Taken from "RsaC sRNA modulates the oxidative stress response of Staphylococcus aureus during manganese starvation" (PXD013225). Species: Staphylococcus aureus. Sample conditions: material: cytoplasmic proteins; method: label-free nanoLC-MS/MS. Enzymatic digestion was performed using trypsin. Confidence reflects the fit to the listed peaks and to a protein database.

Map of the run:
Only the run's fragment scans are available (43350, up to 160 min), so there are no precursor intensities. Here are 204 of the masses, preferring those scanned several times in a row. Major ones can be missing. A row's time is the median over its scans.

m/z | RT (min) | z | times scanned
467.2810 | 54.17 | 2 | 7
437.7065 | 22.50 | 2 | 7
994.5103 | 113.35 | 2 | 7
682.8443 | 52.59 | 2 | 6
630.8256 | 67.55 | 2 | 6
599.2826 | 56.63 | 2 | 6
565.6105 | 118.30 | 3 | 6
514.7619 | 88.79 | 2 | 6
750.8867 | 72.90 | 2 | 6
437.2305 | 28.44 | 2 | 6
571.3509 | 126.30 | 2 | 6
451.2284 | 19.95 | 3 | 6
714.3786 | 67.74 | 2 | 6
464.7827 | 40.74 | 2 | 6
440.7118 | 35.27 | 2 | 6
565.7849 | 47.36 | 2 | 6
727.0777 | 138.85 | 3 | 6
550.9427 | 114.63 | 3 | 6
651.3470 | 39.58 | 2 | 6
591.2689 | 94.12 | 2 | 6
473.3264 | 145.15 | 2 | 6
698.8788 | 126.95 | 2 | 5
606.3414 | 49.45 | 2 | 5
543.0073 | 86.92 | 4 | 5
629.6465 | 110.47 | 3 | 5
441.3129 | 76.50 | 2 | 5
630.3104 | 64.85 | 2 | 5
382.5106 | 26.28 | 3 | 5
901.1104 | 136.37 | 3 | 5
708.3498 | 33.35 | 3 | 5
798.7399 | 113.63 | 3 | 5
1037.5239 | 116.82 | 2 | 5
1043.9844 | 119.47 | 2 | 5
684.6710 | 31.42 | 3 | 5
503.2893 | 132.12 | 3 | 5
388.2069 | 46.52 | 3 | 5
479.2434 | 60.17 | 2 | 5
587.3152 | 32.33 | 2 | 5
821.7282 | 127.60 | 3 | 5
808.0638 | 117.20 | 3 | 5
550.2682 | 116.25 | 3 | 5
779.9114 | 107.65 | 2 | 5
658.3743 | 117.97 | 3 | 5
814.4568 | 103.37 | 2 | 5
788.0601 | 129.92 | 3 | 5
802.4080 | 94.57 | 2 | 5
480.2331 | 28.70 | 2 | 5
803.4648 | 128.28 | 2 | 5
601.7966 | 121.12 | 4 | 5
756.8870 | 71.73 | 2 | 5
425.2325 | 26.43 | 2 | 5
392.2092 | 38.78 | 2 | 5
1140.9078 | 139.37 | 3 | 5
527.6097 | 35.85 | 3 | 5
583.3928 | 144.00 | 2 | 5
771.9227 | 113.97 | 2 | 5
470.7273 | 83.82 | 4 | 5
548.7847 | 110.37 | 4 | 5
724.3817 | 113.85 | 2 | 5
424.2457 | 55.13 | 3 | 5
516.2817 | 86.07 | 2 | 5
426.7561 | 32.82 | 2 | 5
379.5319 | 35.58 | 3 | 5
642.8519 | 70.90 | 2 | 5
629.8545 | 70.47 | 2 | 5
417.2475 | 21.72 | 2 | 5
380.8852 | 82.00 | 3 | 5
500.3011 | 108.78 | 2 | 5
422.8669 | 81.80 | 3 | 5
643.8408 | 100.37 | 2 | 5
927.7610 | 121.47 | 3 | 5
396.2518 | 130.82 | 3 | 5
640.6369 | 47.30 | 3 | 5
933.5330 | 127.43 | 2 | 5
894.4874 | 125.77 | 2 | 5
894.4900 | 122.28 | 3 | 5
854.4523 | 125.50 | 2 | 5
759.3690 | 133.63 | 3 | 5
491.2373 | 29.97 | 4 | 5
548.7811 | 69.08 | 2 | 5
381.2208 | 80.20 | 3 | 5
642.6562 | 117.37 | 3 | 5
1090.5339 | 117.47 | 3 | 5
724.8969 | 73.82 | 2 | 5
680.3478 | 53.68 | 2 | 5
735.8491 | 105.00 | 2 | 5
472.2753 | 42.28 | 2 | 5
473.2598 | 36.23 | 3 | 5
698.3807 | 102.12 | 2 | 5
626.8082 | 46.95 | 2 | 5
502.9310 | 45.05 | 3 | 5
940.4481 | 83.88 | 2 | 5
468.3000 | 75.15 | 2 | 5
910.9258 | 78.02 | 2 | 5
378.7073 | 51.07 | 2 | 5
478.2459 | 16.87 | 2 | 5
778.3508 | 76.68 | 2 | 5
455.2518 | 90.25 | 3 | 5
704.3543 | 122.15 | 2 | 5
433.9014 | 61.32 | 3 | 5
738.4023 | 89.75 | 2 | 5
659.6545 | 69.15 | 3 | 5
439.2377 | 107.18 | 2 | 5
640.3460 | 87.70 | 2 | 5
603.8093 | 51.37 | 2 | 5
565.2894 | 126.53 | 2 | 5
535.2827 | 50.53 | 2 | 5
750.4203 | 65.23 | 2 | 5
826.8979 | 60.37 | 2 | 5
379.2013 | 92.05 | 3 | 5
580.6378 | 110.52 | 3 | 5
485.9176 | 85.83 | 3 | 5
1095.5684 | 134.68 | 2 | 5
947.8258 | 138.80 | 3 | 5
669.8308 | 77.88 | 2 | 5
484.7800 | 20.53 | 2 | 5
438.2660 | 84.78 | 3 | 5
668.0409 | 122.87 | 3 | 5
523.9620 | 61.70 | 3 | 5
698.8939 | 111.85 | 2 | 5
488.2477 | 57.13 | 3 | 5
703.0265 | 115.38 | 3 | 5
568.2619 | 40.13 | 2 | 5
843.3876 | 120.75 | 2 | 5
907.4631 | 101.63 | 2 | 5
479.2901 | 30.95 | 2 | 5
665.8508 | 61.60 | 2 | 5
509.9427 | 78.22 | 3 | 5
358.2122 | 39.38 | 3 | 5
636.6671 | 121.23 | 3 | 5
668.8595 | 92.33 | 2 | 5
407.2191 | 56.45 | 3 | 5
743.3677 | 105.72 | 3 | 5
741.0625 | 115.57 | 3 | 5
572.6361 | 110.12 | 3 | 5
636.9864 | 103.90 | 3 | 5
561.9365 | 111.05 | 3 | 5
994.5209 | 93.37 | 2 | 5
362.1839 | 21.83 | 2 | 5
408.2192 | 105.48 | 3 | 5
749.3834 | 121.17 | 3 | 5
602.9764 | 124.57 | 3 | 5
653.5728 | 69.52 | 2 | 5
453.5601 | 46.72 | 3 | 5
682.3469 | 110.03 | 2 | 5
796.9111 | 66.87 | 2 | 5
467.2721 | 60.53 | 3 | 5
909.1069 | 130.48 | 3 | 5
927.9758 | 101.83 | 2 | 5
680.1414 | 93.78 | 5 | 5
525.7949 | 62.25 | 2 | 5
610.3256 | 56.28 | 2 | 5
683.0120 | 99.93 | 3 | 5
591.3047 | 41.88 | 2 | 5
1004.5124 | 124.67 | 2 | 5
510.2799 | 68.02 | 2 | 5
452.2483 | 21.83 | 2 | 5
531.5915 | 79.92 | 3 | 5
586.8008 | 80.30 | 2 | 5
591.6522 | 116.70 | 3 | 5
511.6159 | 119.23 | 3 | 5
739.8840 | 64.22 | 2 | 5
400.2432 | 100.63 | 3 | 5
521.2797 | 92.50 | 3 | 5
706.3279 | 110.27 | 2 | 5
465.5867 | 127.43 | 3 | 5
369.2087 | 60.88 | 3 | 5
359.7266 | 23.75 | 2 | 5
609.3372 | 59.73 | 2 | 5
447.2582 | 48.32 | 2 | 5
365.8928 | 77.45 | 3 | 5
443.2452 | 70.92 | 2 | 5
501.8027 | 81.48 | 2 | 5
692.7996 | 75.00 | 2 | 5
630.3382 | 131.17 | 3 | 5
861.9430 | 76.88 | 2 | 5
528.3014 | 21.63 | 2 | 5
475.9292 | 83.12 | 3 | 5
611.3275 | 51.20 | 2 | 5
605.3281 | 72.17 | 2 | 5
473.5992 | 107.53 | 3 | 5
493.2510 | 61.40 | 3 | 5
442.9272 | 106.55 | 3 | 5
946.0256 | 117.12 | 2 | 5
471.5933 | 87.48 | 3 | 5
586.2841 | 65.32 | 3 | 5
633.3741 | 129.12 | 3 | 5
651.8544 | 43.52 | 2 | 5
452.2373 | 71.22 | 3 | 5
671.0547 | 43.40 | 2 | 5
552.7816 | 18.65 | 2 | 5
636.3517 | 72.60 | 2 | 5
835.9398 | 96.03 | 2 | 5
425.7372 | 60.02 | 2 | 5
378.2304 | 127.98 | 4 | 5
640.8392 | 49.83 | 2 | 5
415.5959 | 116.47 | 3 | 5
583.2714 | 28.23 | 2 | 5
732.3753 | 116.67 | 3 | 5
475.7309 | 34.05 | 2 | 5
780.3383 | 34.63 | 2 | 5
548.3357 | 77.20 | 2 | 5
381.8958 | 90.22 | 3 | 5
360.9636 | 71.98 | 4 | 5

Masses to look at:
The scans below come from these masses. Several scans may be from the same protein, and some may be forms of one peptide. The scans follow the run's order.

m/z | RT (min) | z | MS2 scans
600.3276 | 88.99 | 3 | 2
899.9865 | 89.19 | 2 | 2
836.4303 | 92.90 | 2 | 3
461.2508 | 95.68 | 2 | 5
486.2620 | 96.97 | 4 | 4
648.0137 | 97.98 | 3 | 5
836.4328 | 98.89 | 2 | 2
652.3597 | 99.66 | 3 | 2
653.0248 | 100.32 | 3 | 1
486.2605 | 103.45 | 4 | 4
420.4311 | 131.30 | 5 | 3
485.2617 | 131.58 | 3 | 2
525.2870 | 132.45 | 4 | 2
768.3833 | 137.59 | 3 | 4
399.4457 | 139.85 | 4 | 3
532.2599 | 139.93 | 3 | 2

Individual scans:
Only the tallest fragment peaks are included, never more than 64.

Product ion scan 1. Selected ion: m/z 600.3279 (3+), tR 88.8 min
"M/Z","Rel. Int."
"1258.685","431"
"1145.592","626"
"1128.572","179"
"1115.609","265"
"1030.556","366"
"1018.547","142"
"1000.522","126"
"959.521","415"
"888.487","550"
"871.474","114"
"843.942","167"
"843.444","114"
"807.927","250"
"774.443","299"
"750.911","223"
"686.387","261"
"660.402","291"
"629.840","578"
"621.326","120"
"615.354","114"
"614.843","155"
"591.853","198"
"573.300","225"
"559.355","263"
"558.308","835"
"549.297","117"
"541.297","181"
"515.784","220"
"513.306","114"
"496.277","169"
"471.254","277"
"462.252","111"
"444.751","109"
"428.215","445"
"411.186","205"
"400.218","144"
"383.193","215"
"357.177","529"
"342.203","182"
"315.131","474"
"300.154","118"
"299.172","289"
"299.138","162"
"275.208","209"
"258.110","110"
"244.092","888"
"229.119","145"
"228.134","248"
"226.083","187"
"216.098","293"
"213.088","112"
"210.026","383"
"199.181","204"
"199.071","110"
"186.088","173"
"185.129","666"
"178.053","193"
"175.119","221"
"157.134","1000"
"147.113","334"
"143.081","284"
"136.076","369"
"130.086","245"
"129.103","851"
Fragment matches: 129.103 = y1-H2O+; 130.086 = y1-NH3+; 143.081 = internal-AA; 147.113 = y1+; 157.134 = a2+; 185.129 = b2+; 186.088 = internal-AN; 216.098 = internal-NT; 226.083 = internal-NE-H2O; 228.134 = internal-GAV; 229.119 = internal-LD; 244.092 = internal-NE; 258.110 = internal-DAA; 275.208 = y2+; 299.172 = b3+; 300.154 = internal-LDA; 315.131 = internal-ANE; 342.203 = internal-ILD; 357.177 = internal-NEI; 400.218 = a4+; 411.186 = b4-NH3+; 428.215 = b4+; 444.751 = y9++; 471.254 = y10-H2O++; 513.306 = a5+; 515.784 = y11++; 541.297 = b5+; 559.355 = y6+; 573.300 = y12++; 621.326 = y13-NH3++; 629.840 = y13++; 660.402 = y7+; 686.387 = y14++; 750.911 = y15++; 774.443 = y8+; 807.927 = y16++; 843.444 = y17++; 843.942 = y17++ M+1; 871.474 = y9-NH3+; 888.487 = y9+; 959.521 = y10+; 1030.556 = y11+; 1128.572 = y12-NH3+; 1145.592 = y12+; 1258.685 = y13+
Match: LANEILDAANNTGGAVKK (99%)
Source protein: Small ribosomal subunit protein uS7 (rpsG, P66615)

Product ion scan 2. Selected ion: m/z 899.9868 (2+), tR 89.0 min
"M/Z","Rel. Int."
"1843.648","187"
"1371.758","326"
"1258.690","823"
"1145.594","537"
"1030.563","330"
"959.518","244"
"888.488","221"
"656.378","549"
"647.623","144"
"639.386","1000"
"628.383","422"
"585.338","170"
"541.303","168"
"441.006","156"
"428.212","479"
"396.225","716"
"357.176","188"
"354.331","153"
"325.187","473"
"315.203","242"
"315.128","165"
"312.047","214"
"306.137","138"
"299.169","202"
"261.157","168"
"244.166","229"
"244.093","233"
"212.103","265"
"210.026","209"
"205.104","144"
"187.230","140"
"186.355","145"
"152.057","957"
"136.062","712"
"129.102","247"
Same neutral mass as scan 1, at another charge and at about the same time. The peaks in common include scan 1's b3+, b4+, b5+, y9+, y10+, y11+, y12+ and y13+.
Fragment matches: 129.102 = y1-H2O+; 299.169 = b3+; 315.128 = internal-ANE; 357.176 = internal-NEI; 428.212 = b4+; 541.303 = b5+; 888.488 = y9+; 959.518 = y10+; 1030.563 = y11+; 1145.594 = y12+; 1258.690 = y13+; 1371.758 = y14+
Match: LANEILDAANNTGGAVKK (90%)
Source protein: Small ribosomal subunit protein uS7 (rpsG, P66615)

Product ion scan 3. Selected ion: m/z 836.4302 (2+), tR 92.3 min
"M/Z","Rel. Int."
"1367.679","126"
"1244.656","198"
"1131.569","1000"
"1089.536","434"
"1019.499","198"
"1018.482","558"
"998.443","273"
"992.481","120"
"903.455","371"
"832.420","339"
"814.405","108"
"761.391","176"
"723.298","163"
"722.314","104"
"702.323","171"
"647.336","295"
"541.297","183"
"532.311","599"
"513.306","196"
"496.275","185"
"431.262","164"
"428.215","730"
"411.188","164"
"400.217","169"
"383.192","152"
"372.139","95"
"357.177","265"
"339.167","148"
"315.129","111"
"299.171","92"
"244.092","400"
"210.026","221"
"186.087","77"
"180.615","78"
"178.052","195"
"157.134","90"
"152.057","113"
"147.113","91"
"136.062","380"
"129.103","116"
Against scan 2, the neutral mass is about 127.11 Da lighter. The peaks in common include that scan's b3+, b4+ and b5+. Shifted by that mass: scan 2's y9+ to 761.391 (y8+ here), y10+ to 832.420 (y9+ here), y11+ to 903.455 (y10+ here), y12+ to 1018.482 (y11+ here), y13+ to 1131.569 (y12+ here).
Fragment matches: 129.103 = y1-H2O+; 147.113 = y1+; 157.134 = a2+; 186.087 = internal-AN; 244.092 = internal-NE; 299.171 = b3+; 315.129 = internal-ANE; 339.167 = internal-NEI-H2O; 357.177 = internal-NEI; 400.217 = a4+; 411.188 = b4-NH3+; 428.215 = b4+; 431.262 = y5+; 513.306 = a5+; 532.311 = y6+; 541.297 = b5+; 647.336 = y7+; 761.391 = y8+; 814.405 = y9-H2O+; 832.420 = y9+; 903.455 = y10+; 1018.482 = y11+; 1131.569 = y12+; 1244.656 = y13+
Match: LANEILDAANN[Deamidated]TGGAVK (98%)
Source protein: Small ribosomal subunit protein uS7 (rpsG, P66615)

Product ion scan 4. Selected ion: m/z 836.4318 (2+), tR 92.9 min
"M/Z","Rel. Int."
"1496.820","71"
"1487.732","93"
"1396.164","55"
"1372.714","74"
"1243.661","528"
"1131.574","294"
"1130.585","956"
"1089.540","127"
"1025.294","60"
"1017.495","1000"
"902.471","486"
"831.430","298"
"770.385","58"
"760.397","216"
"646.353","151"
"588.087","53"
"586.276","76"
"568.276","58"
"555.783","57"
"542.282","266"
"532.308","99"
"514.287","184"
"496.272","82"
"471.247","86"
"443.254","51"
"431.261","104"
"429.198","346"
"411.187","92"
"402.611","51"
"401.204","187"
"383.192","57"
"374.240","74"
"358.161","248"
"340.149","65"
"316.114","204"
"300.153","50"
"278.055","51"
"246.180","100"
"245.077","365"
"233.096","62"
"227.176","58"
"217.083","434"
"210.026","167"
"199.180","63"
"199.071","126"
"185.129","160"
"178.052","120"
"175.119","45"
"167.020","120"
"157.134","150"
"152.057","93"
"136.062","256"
Fragment matches: 157.134 = a2+; 185.129 = b2+; 199.180 = internal-IL-CO; 217.083 = internal-N[Deamidated]E-CO; 227.176 = internal-IL; 245.077 = internal-N[Deamidated]E; 246.180 = y2+; 300.153 = b3+; 316.114 = internal-AN[Deamidated]E; 340.149 = internal-N[Deamidated]EI-H2O; 358.161 = internal-N[Deamidated]EI; 374.240 = y4+; 401.204 = a4+; 411.187 = b4-H2O+; 429.198 = b4+; 431.261 = y5+; 471.247 = internal-N[Deamidated]EIL; 514.287 = a5+; 532.308 = y6+; 542.282 = b5+; 646.353 = y7+; 760.397 = y8+; 770.385 = b7+; 831.430 = y9+; 902.471 = y10+; 1017.495 = y11+; 1130.585 = y12+; 1243.661 = y13+; 1372.714 = y14+; 1487.732 = y15+
Match: LAN[Deamidated]EILDAANNTGGAVK (99%)
Source protein: Small ribosomal subunit protein uS7 (rpsG, P66615)

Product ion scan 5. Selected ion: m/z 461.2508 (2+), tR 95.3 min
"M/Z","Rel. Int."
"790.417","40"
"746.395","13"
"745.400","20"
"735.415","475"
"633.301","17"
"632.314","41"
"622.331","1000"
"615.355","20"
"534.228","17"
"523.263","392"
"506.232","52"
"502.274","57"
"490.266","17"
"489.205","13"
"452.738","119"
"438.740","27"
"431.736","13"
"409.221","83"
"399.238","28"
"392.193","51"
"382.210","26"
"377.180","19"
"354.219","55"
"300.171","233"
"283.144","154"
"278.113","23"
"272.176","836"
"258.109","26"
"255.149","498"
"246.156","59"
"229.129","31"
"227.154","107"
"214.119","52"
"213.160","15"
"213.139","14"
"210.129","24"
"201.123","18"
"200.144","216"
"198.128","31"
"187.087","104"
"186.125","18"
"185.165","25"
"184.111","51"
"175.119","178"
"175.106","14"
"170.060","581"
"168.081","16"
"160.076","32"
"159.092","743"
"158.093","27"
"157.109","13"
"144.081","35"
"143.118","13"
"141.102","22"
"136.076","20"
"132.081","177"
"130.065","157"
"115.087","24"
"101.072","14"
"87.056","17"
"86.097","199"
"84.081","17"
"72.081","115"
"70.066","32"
Fragment matches: 72.081 = Imm-V; 86.097 = Imm-L/I; 87.056 = Imm-N; 136.076 = Imm-Y; 157.109 = y1-H2O+; 158.093 = y1-NH3+; 159.092 = Imm-W; 175.119 = y1+; 185.165 = internal-LV-CO; 186.125 = internal-VN-CO; 213.160 = internal-LV; 214.119 = internal-VN; 229.129 = y2-NH3+; 246.156 = y2+; 272.176 = a2+; 278.113 = internal-NY; 300.171 = b2+; 377.180 = internal-VNY; 392.193 = y3-NH3+; 399.238 = b3+; 409.221 = y3+; 452.738 = precursor-NH3++; 490.266 = internal-LVNY; 506.232 = y4-NH3+; 523.263 = y4+; 622.331 = y5+; 735.415 = y6+
Match: WLVNYAR (99%)
Source protein: Small ribosomal subunit protein uS7 (rpsG, P66615)

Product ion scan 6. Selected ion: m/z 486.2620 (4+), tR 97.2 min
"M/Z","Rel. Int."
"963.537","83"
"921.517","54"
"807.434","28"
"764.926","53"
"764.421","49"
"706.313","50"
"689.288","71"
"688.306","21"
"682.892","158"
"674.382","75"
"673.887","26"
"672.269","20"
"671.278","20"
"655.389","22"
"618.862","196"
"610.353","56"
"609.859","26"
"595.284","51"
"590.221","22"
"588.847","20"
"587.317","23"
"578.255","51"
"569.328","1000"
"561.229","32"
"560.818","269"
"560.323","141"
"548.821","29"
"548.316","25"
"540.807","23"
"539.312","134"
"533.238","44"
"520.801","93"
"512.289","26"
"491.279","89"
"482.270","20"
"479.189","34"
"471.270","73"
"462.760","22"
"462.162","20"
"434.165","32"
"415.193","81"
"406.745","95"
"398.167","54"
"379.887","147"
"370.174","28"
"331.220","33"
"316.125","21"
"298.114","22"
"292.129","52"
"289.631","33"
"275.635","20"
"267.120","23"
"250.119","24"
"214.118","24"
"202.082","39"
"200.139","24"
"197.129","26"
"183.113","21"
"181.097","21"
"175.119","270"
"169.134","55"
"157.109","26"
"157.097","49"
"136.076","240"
Fragment matches: 136.076 = Imm-Y; 157.097 = b2+; 157.109 = y1-H2O+; 169.134 = internal-VP-CO; 175.119 = y1+; 197.129 = internal-VP; 202.082 = internal-SN; 214.118 = b3+; 292.129 = internal-YQ; 316.125 = internal-GGSN; 331.220 = y2+; 379.887 = y9+++; 398.167 = b5-NH3+; 406.745 = y6++; 415.193 = b5+; 471.270 = y7++; 482.270 = internal-EVRP; 512.289 = y8-NH3++; 520.801 = y8++; 560.323 = y9-H2O++; 560.818 = y9-NH3++; 561.229 = b6-NH3+; 569.328 = y9++; 578.255 = b6+; 609.859 = y10-H2O++; 610.353 = y10-NH3++; 618.862 = y10++; 673.887 = y11-H2O++; 674.382 = y11-NH3++; 682.892 = y11++; 688.306 = b7-H2O+; 689.288 = b7-NH3+; 706.313 = b7+; 764.421 = y12++; 764.926 = y12++ M+1
Match: VGGSNYQVPVEVRPERR (99%)
Source protein: Small ribosomal subunit protein uS7 (rpsG, P66615)

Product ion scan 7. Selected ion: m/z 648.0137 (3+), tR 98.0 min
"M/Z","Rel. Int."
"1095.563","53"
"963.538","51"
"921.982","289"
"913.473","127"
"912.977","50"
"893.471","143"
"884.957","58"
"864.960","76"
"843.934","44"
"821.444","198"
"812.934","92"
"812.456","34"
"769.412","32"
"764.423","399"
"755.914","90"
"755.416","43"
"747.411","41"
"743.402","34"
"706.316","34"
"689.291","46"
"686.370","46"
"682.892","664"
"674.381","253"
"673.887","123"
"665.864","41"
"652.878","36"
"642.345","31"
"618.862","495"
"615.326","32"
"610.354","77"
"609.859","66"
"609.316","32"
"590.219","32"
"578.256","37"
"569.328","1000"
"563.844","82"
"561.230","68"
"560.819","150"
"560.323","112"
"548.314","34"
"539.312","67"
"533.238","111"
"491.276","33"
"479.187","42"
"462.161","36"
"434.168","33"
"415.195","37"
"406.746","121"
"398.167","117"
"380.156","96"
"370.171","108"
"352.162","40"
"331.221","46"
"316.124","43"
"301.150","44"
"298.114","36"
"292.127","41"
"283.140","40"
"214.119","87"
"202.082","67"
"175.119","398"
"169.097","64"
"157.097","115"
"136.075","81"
The same neutral mass as scan 6, in a different charge state. Shared peaks include scan 6's b7+, y1+, y2+, y6++, y9++, y10++, y11++ and y12++.
Fragment matches: 136.075 = Imm-Y; 157.097 = b2+; 175.119 = y1+; 202.082 = internal-SN; 214.119 = b3+; 283.140 = b4-H2O+; 292.127 = internal-YQ; 301.150 = b4+; 316.124 = internal-GGSN; 331.221 = y2+; 398.167 = b5-NH3+; 406.746 = y6++; 415.195 = b5+; 560.323 = y9-H2O++; 560.819 = y9-NH3++; 561.230 = b6-NH3+; 569.328 = y9++; 578.256 = b6+; 609.859 = y10-H2O++; 610.354 = y10-NH3++; 618.862 = y10++; 673.887 = y11-H2O++; 674.381 = y11-NH3++; 682.892 = y11++; 689.291 = b7-NH3+; 706.316 = b7+; 755.416 = y12-H2O++; 755.914 = y12-NH3++; 764.423 = y12++; 812.934 = y13-NH3++; 821.444 = y13++; 864.960 = y14++; 884.957 = y15-NH3++; 893.471 = y15++; 912.977 = y16-H2O++; 913.473 = y16-NH3++; 921.982 = y16++
Match: VGGSNYQVPVEVRPERR (99%)
Source protein: Small ribosomal subunit protein uS7 (rpsG, P66615)

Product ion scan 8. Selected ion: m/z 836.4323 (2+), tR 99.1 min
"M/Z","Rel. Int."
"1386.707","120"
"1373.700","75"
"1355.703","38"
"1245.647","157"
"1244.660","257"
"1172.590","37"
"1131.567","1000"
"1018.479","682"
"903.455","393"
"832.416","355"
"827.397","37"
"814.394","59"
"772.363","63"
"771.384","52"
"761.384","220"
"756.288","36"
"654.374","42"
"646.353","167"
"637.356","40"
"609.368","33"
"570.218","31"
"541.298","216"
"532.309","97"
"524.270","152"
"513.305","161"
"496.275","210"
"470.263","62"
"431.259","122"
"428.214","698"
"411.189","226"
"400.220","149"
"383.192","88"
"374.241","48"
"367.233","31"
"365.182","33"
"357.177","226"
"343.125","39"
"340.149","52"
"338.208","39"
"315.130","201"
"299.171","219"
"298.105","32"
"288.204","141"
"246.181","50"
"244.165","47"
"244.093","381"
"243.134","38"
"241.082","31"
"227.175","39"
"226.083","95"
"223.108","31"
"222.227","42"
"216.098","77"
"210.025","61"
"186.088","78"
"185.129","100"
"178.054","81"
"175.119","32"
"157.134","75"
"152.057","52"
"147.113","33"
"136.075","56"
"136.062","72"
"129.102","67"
The same precursor as scan 4, but 6 min later. A modification may sit on another residue here, which would move the fragments between the two sites. Recurring here: scan 4's b2+, y2+, y4+, y5+, y6+ and y7+.
Fragment matches: 129.102 = y1-H2O+; 147.113 = y1+; 157.134 = a2+; 185.129 = b2+; 186.088 = internal-AN; 216.098 = internal-NT; 226.083 = internal-NE-H2O; 227.175 = internal-IL; 243.134 = internal-EI; 244.093 = internal-NE; 246.181 = y2+; 299.171 = b3+; 315.130 = internal-ANE; 357.177 = internal-NEI; 374.241 = y4+; 400.220 = a4+; 411.189 = b4-NH3+; 428.214 = b4+; 431.259 = y5+; 470.263 = internal-NEIL; 513.305 = a5+; 524.270 = b5-NH3+; 532.309 = y6+; 541.298 = b5+; 637.356 = b6-NH3+; 646.353 = y7+; 761.384 = y8+; 771.384 = y16-NH3++; 832.416 = y9+; 903.455 = y10+; 1018.479 = y11+; 1131.567 = y12+; 1244.660 = y13+; 1373.700 = y14+
Match: LANEILDAAN[Deamidated]NTGGAVK (98%)
Source protein: Small ribosomal subunit protein uS7 (rpsG, P66615)

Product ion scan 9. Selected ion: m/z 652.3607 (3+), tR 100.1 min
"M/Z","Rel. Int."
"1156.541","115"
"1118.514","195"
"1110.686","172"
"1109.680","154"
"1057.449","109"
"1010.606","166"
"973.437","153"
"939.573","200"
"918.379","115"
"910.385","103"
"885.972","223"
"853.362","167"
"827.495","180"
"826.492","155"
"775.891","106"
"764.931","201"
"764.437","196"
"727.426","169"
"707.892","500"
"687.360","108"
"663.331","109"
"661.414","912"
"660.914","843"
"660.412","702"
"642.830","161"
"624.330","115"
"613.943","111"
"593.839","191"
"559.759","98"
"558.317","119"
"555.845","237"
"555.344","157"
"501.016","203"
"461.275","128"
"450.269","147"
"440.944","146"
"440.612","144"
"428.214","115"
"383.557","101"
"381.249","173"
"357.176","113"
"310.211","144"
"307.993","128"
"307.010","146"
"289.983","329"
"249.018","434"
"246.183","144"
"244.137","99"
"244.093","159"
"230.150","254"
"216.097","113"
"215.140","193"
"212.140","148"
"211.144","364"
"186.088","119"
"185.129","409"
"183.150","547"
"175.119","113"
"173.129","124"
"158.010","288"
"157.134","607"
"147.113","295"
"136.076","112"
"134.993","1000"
Compared with scan 1, this peptide measures about 156.10 Da heavier. The peaks in common include that scan's b2+ and b4+. Moved by the same mass, divided by the ion's charge: that scan's y11++ to 593.839 (y12++ here), y13++ to 707.892 (y14++ here), y14++ to 764.437 (y15++ here), y16++ to 885.972 (y17++ here).
Fragment matches: 157.134 = a2+; 175.119 = y1+; 185.129 = b2+; 428.214 = b4+; 558.317 = y11++; 593.839 = y12++; 642.830 = y13-NH3++; 707.892 = y14++; 764.437 = y15++; 885.972 = y17++
Match: LANEILDAANNTGGAVKKR (90%)
Source protein: Small ribosomal subunit protein uS7 (rpsG, P66615)

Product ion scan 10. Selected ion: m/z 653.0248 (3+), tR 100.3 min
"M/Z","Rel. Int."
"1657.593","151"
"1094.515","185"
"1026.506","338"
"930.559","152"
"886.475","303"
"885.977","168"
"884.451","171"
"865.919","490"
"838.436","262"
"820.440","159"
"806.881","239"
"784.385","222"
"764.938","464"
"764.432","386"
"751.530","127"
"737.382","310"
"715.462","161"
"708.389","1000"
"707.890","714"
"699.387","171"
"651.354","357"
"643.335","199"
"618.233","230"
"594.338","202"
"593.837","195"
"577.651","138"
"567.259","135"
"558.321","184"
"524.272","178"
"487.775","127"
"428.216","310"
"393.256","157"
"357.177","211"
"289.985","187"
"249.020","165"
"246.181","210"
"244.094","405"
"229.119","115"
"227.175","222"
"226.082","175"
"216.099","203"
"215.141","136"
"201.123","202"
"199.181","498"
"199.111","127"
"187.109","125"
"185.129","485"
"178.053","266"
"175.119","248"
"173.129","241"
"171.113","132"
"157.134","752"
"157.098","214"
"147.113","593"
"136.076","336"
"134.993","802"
Fragment matches: 157.134 = a2+; 175.119 = y1+; 185.129 = b2+; 216.099 = internal-TGG; 357.177 = internal-NEI; 428.216 = b4+; 524.272 = b5-NH3+; 558.321 = y11++; 593.837 = y12++; 594.338 = y12++ M+1; 651.354 = y13++; 699.387 = y14-NH3++; 707.890 = y14++; 708.389 = y14++ M+1; 715.462 = y7+; 764.432 = y15++; 764.938 = y15++ M+1; 820.440 = y16-NH3++; 885.977 = y17++; 886.475 = y17++ M+1; 930.559 = y9+
Match: LANEILDAANNTGGAVKKR isolated at M+2 (60%); alternatively LAN[Deamidated]EILDAANNTGGAVKKR isolated at M+1 (30%)
A deamidated peptide is hard to tell from a heavier isotope of the unmodified one.
Source protein: Small ribosomal subunit protein uS7 (rpsG, P66615)

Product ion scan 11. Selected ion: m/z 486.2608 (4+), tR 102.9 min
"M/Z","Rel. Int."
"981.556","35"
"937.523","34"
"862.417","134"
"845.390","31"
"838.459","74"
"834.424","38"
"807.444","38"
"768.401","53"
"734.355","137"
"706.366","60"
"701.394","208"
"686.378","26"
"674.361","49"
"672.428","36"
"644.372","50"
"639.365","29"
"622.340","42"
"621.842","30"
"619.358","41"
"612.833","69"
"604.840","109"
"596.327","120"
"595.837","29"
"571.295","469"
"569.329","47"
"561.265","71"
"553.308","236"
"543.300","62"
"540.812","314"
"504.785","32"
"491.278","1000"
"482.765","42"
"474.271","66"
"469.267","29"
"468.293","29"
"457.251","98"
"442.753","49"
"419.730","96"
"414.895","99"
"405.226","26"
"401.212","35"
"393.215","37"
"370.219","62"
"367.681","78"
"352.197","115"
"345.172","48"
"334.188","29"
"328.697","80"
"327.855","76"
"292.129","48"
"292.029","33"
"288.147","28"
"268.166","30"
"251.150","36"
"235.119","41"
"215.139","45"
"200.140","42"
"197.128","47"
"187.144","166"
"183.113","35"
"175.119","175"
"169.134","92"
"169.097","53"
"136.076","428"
Fragment matches: 136.076 = Imm-Y; 169.134 = internal-VP-CO; 175.119 = y1+; 197.128 = internal-VP; 292.129 = internal-YQ; 327.855 = y8+++; 328.697 = y5++; 367.681 = b7++; 370.219 = b4+; 393.215 = y6++; 401.212 = y3+; 442.753 = y7++; 457.251 = b5+; 482.765 = y8-NH3++; 491.278 = y8++; 540.812 = y9++; 543.300 = a6+; 571.295 = b6+; 595.837 = y10-H2O++; 596.327 = y10-NH3++; 604.840 = y10++; 639.365 = y5-NH3+; 686.378 = y11++; 706.366 = a7+; 734.355 = b7+; 768.401 = y6-NH3+; 834.424 = a8+; 845.390 = b8-NH3+; 862.417 = b8+; 981.556 = y8+
Match: RVGGSNYQVPVEVRPER (99%)
Source protein: Small ribosomal subunit protein uS7 (rpsG, P66615)

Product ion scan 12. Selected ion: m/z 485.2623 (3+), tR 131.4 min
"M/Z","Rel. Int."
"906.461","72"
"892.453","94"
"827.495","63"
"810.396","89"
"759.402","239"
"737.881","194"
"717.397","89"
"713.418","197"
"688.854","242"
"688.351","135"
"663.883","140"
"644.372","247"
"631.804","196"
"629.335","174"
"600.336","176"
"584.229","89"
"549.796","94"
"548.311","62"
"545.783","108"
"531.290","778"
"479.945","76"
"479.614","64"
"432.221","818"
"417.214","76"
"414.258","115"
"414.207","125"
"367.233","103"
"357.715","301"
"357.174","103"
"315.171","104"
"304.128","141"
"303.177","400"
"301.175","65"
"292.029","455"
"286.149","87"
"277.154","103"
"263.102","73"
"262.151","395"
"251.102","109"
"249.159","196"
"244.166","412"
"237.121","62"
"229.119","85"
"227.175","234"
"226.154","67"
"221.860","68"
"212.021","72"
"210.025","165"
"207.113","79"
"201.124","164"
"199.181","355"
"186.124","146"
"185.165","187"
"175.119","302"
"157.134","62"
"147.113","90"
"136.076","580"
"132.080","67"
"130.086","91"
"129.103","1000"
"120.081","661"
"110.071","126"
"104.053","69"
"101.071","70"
Fragment matches: 101.071 = Imm-Q; 120.081 = Imm-F; 136.076 = Imm-Y; 175.119 = y1+; 199.181 = a2+; 201.124 = internal-DL-CO; 227.175 = b2+; 229.119 = internal-DL; 249.159 = internal-LY-CO; 251.102 = internal-YS; 263.102 = internal-FD; 277.154 = internal-LY; 286.149 = y2-NH3+; 303.177 = y2+; 357.174 = internal-VEQ; 414.207 = y3-H2O+; 432.221 = y3+; 531.290 = y4+; 548.311 = b5+; 644.372 = y5+; 759.402 = y6+; 810.396 = b7+; 906.461 = y7+
Match: ILYSAFDLVEQR (99%)
Source protein: Small ribosomal subunit protein uS7 (rpsG, P66615)

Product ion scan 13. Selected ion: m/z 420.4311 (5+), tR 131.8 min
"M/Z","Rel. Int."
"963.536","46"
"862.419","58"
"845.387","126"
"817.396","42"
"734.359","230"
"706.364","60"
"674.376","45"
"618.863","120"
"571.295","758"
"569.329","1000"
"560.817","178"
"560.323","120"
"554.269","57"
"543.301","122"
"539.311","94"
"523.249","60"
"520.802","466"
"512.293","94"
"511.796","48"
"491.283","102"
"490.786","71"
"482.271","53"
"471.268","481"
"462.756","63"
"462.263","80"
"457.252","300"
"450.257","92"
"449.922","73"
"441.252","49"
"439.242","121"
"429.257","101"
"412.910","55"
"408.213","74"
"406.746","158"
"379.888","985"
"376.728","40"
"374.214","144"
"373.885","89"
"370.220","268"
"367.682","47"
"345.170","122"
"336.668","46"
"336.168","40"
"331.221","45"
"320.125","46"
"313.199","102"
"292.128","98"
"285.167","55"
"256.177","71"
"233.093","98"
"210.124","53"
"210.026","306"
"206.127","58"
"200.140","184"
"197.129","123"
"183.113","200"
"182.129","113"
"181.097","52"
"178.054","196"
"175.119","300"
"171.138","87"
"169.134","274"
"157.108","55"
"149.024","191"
Relative to scan 7, the neutral mass is about 156.10 Da heavier. Recurring here: scan 7's y1+, y2+, y6++, y9++ and y10++. Moved by the same mass: scan 7's b2+ to 313.199 (b3+ here), b3+ to 370.220 (b4+ here), b4+ to 457.252 (b5+ here), b5+ to 571.295 (b6+ here), b6+ to 734.359 (b7+ here).
Fragment matches: 157.108 = y1-H2O+; 169.134 = internal-VP-CO; 175.119 = y1+; 197.129 = internal-VP; 256.177 = b2+; 292.128 = internal-YQ; 313.199 = b3+; 331.221 = y2+; 367.682 = b7++; 370.220 = b4+; 379.888 = y9+++; 406.746 = y6++; 412.910 = y10+++; 429.257 = a5+; 439.242 = b5-H2O+; 457.252 = b5+; 462.263 = y7-H2O++; 462.756 = y7-NH3++; 471.268 = y7++; 482.271 = internal-EVRP; 511.796 = y8-H2O++; 512.293 = y8-NH3++; 520.802 = y8++; 543.301 = a6+; 554.269 = b6-NH3+; 560.323 = y9-H2O++; 560.817 = y9-NH3++; 569.329 = y9++; 571.295 = b6+; 618.863 = y10++; 674.376 = y11-NH3++; 706.364 = a7+; 734.359 = b7+; 845.387 = b8-NH3+; 862.419 = b8+
Match: RVGGSNYQVPVEVRPERR (99%)
Source protein: Small ribosomal subunit protein uS7 (rpsG, P66615)

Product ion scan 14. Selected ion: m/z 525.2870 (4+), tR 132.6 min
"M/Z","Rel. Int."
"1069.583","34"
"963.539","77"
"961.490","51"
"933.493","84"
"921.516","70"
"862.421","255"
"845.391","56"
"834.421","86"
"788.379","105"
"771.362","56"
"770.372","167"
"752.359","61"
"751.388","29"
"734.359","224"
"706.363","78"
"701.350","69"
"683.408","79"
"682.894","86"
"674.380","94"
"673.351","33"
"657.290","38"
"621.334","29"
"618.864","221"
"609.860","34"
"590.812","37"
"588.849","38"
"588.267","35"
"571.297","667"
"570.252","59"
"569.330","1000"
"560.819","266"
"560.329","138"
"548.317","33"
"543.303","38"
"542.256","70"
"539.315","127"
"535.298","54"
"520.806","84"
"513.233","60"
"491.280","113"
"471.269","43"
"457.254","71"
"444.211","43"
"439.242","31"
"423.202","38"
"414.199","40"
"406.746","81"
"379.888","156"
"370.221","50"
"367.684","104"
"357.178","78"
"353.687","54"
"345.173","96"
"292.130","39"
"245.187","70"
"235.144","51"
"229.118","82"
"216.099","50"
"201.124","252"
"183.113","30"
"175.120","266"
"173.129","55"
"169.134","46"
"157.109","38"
Same neutral mass as scan 13, in a different charge state. Shared peaks include scan 13's b8+, y1+, y6++, y7++, y8++, y9++, y9+++ and y10++.
Fragment matches: 157.109 = y1-H2O+; 175.120 = y1+; 201.124 = internal-VE-CO; 229.118 = internal-VE; 292.130 = internal-YQ; 367.684 = b7++; 370.221 = b4+; 379.888 = y9+++; 406.746 = y6++; 423.202 = b8-NH3++; 439.242 = b5-H2O+; 457.254 = b5+; 471.269 = y7++; 520.806 = y8++; 543.303 = a6+; 560.329 = y9-H2O++; 560.819 = y9-NH3++; 569.330 = y9++; 571.297 = b6+; 609.860 = y10-H2O++; 618.864 = y10++; 674.380 = y11-NH3++; 682.894 = y11++; 706.363 = a7+; 734.359 = b7+; 834.421 = a8+; 845.391 = b8-NH3+; 862.421 = b8+; 933.493 = a9+; 961.490 = b9+
Match: RVGGSNYQVPVEVRPERR (99%)
Source protein: Small ribosomal subunit protein uS7 (rpsG, P66615)

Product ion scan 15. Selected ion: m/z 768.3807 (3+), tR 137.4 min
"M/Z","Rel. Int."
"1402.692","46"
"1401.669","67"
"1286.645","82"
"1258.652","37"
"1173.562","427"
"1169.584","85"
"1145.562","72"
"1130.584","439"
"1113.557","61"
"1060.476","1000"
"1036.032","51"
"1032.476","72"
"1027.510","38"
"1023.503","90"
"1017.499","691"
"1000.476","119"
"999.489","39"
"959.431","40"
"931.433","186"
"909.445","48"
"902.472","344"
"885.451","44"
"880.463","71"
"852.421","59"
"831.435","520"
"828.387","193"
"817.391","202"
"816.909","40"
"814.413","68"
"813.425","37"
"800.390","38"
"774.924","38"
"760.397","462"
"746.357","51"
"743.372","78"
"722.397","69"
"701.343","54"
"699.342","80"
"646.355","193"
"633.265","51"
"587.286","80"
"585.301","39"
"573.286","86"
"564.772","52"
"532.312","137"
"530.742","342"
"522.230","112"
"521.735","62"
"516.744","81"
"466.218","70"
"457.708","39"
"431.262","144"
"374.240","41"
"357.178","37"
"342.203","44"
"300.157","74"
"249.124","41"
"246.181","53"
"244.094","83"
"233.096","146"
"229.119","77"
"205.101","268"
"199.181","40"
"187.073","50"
Relative to scan 8, this peptide measures about 631.27 Da heavier. Recurring here: that scan's y2+, y4+, y5+, y6+ and y7+.
Fragment matches: 187.073 = internal-DA; 205.101 = a2+; 229.119 = internal-LD; 233.096 = b2+; 244.094 = internal-NE; 246.181 = y2+; 300.157 = internal-LDA; 342.203 = internal-ILD; 357.178 = internal-NEI; 374.240 = y4+; 431.262 = y5+; 457.708 = b8-NH3++; 466.218 = b8++; 521.735 = b9-H2O++; 522.230 = b9-NH3++; 530.742 = b9++; 532.312 = y6+; 587.286 = b10++; 633.265 = b5+; 646.355 = y7+; 701.343 = b12++; 743.372 = y8-NH3+; 746.357 = b6+; 760.397 = y8+; 813.425 = y9-H2O+; 814.413 = y9-NH3+; 817.391 = b7+; 831.435 = y9+; 885.451 = y10-NH3+; 902.472 = y10+; 931.433 = b8+; 999.489 = y11-H2O+; 1000.476 = y11-NH3+; 1017.499 = y11+; 1027.510 = y20-NH3++; 1032.476 = a9+; 1036.032 = y20++; 1060.476 = b9+; 1113.557 = y12-NH3+; 1130.584 = y12+; 1145.562 = a10+; 1173.562 = b10+; 1258.652 = a11+; 1286.645 = b11+; 1401.669 = b12+
Match: TMEDRLANEILDAANNTGGAVK (99%)
Source protein: Small ribosomal subunit protein uS7 (rpsG, P66615)

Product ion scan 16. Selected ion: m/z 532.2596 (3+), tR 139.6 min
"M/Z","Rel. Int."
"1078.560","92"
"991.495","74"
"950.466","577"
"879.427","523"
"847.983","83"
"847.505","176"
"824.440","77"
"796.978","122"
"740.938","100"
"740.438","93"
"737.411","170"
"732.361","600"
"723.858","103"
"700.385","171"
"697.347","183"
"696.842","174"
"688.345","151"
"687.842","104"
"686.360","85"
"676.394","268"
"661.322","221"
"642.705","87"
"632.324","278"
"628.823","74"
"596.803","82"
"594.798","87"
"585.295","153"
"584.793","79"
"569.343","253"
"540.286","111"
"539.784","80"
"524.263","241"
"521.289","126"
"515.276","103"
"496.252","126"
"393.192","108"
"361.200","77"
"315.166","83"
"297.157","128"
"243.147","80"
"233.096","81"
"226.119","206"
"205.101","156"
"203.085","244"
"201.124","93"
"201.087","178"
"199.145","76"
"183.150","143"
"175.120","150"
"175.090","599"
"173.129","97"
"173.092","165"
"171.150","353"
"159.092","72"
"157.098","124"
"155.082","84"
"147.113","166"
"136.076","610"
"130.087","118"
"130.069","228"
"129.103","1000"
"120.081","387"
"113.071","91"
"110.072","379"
Fragment matches: 110.072 = Imm-H; 120.081 = Imm-F; 136.076 = Imm-Y; 159.092 = Imm-W; 173.092 = internal-AE-CO; 175.090 = a2+; 201.087 = internal-AE; 203.085 = b2+; 243.147 = internal-NK; 361.200 = y2+; 524.263 = y3+; 539.784 = y8++; 596.803 = y9++; 632.324 = y10++; 661.322 = y4+; 687.842 = y11-H2O++; 688.345 = y11-H2O++ M+1; 696.842 = y11++; 697.347 = y11++ M+1; 723.858 = y12-NH3++; 732.361 = y5+; 879.427 = y6+; 950.466 = y7+; 1078.560 = y8+
Match: MAEANKAFAHYRW (99%)
Source protein: Small ribosomal subunit protein uS7 (rpsG, P66615)

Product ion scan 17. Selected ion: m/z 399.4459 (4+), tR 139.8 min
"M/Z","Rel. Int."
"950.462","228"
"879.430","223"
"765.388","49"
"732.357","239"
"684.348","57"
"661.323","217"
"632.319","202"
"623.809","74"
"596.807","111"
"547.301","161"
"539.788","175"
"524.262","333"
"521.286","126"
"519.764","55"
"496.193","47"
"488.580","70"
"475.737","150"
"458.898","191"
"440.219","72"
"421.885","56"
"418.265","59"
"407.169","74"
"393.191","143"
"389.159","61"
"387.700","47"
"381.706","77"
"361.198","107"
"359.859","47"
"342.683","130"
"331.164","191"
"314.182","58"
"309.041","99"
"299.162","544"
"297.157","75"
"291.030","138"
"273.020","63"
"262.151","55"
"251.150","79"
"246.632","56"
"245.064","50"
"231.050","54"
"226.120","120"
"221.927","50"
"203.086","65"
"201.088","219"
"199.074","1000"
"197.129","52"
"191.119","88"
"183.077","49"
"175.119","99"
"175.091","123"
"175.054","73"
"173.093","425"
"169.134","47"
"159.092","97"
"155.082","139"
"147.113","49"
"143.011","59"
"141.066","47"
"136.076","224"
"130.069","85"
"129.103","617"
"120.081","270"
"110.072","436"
The same neutral mass as scan 16, in a different charge state and at about the same time. Shared peaks include that scan's y3+, y4+, y5+, y6+, y7+, y8++, y9++ and y10++.
Fragment matches: 110.072 = Imm-H; 120.081 = Imm-F; 136.076 = Imm-Y; 159.092 = Imm-W; 175.091 = a2+; 203.086 = b2+; 314.182 = internal-ANK; 331.164 = y4++; 361.198 = y2+; 421.885 = y10+++; 440.219 = y6++; 475.737 = y7++; 488.580 = y12+++; 524.262 = y3+; 539.788 = y8++; 596.807 = y9++; 623.809 = y10-NH3++; 632.319 = y10++; 661.323 = y4+; 732.357 = y5+; 879.430 = y6+; 950.462 = y7+
Match: MAEANKAFAHYRW (99%)
Source protein: Small ribosomal subunit protein uS7 (rpsG, P66615)

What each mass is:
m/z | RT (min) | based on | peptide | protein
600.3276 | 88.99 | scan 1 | LANEILDAANNTGGAVKK | rpsG
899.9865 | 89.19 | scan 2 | LANEILDAANNTGGAVKK | rpsG
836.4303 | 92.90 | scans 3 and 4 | LAN[Deamidated]EILDAANNTGGAVK | rpsG
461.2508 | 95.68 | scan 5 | WLVNYAR | rpsG
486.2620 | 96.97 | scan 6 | VGGSNYQVPVEVRPERR | rpsG
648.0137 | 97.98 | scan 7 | VGGSNYQVPVEVRPERR | rpsG
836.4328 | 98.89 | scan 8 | LANEILDAAN[Deamidated]NTGGAVK | rpsG
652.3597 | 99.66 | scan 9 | LANEILDAANNTGGAVKKR | rpsG
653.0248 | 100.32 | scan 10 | LANEILDAANNTGGAVKKR isolated at M+2 (uncertain) | rpsG
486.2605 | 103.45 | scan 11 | RVGGSNYQVPVEVRPER | rpsG
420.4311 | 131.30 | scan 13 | RVGGSNYQVPVEVRPERR | rpsG
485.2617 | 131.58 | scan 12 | ILYSAFDLVEQR | rpsG
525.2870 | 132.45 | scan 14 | RVGGSNYQVPVEVRPERR | rpsG
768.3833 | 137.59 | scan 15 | TMEDRLANEILDAANNTGGAVK | rpsG
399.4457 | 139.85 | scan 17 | MAEANKAFAHYRW | rpsG
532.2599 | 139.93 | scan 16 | MAEANKAFAHYRW | rpsG

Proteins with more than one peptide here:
- Scans 1, 2, 3, 4, 5, 6, 7, 8, 9, 10, 11, 12, 13, 14, 15, 16 and 17: 10 peptides of Small ribosomal subunit protein uS7 (rpsG, P66615). These scans cover residues 42-53, 79-96, 103-109, 115-138 and 144-156 of its 156 residues.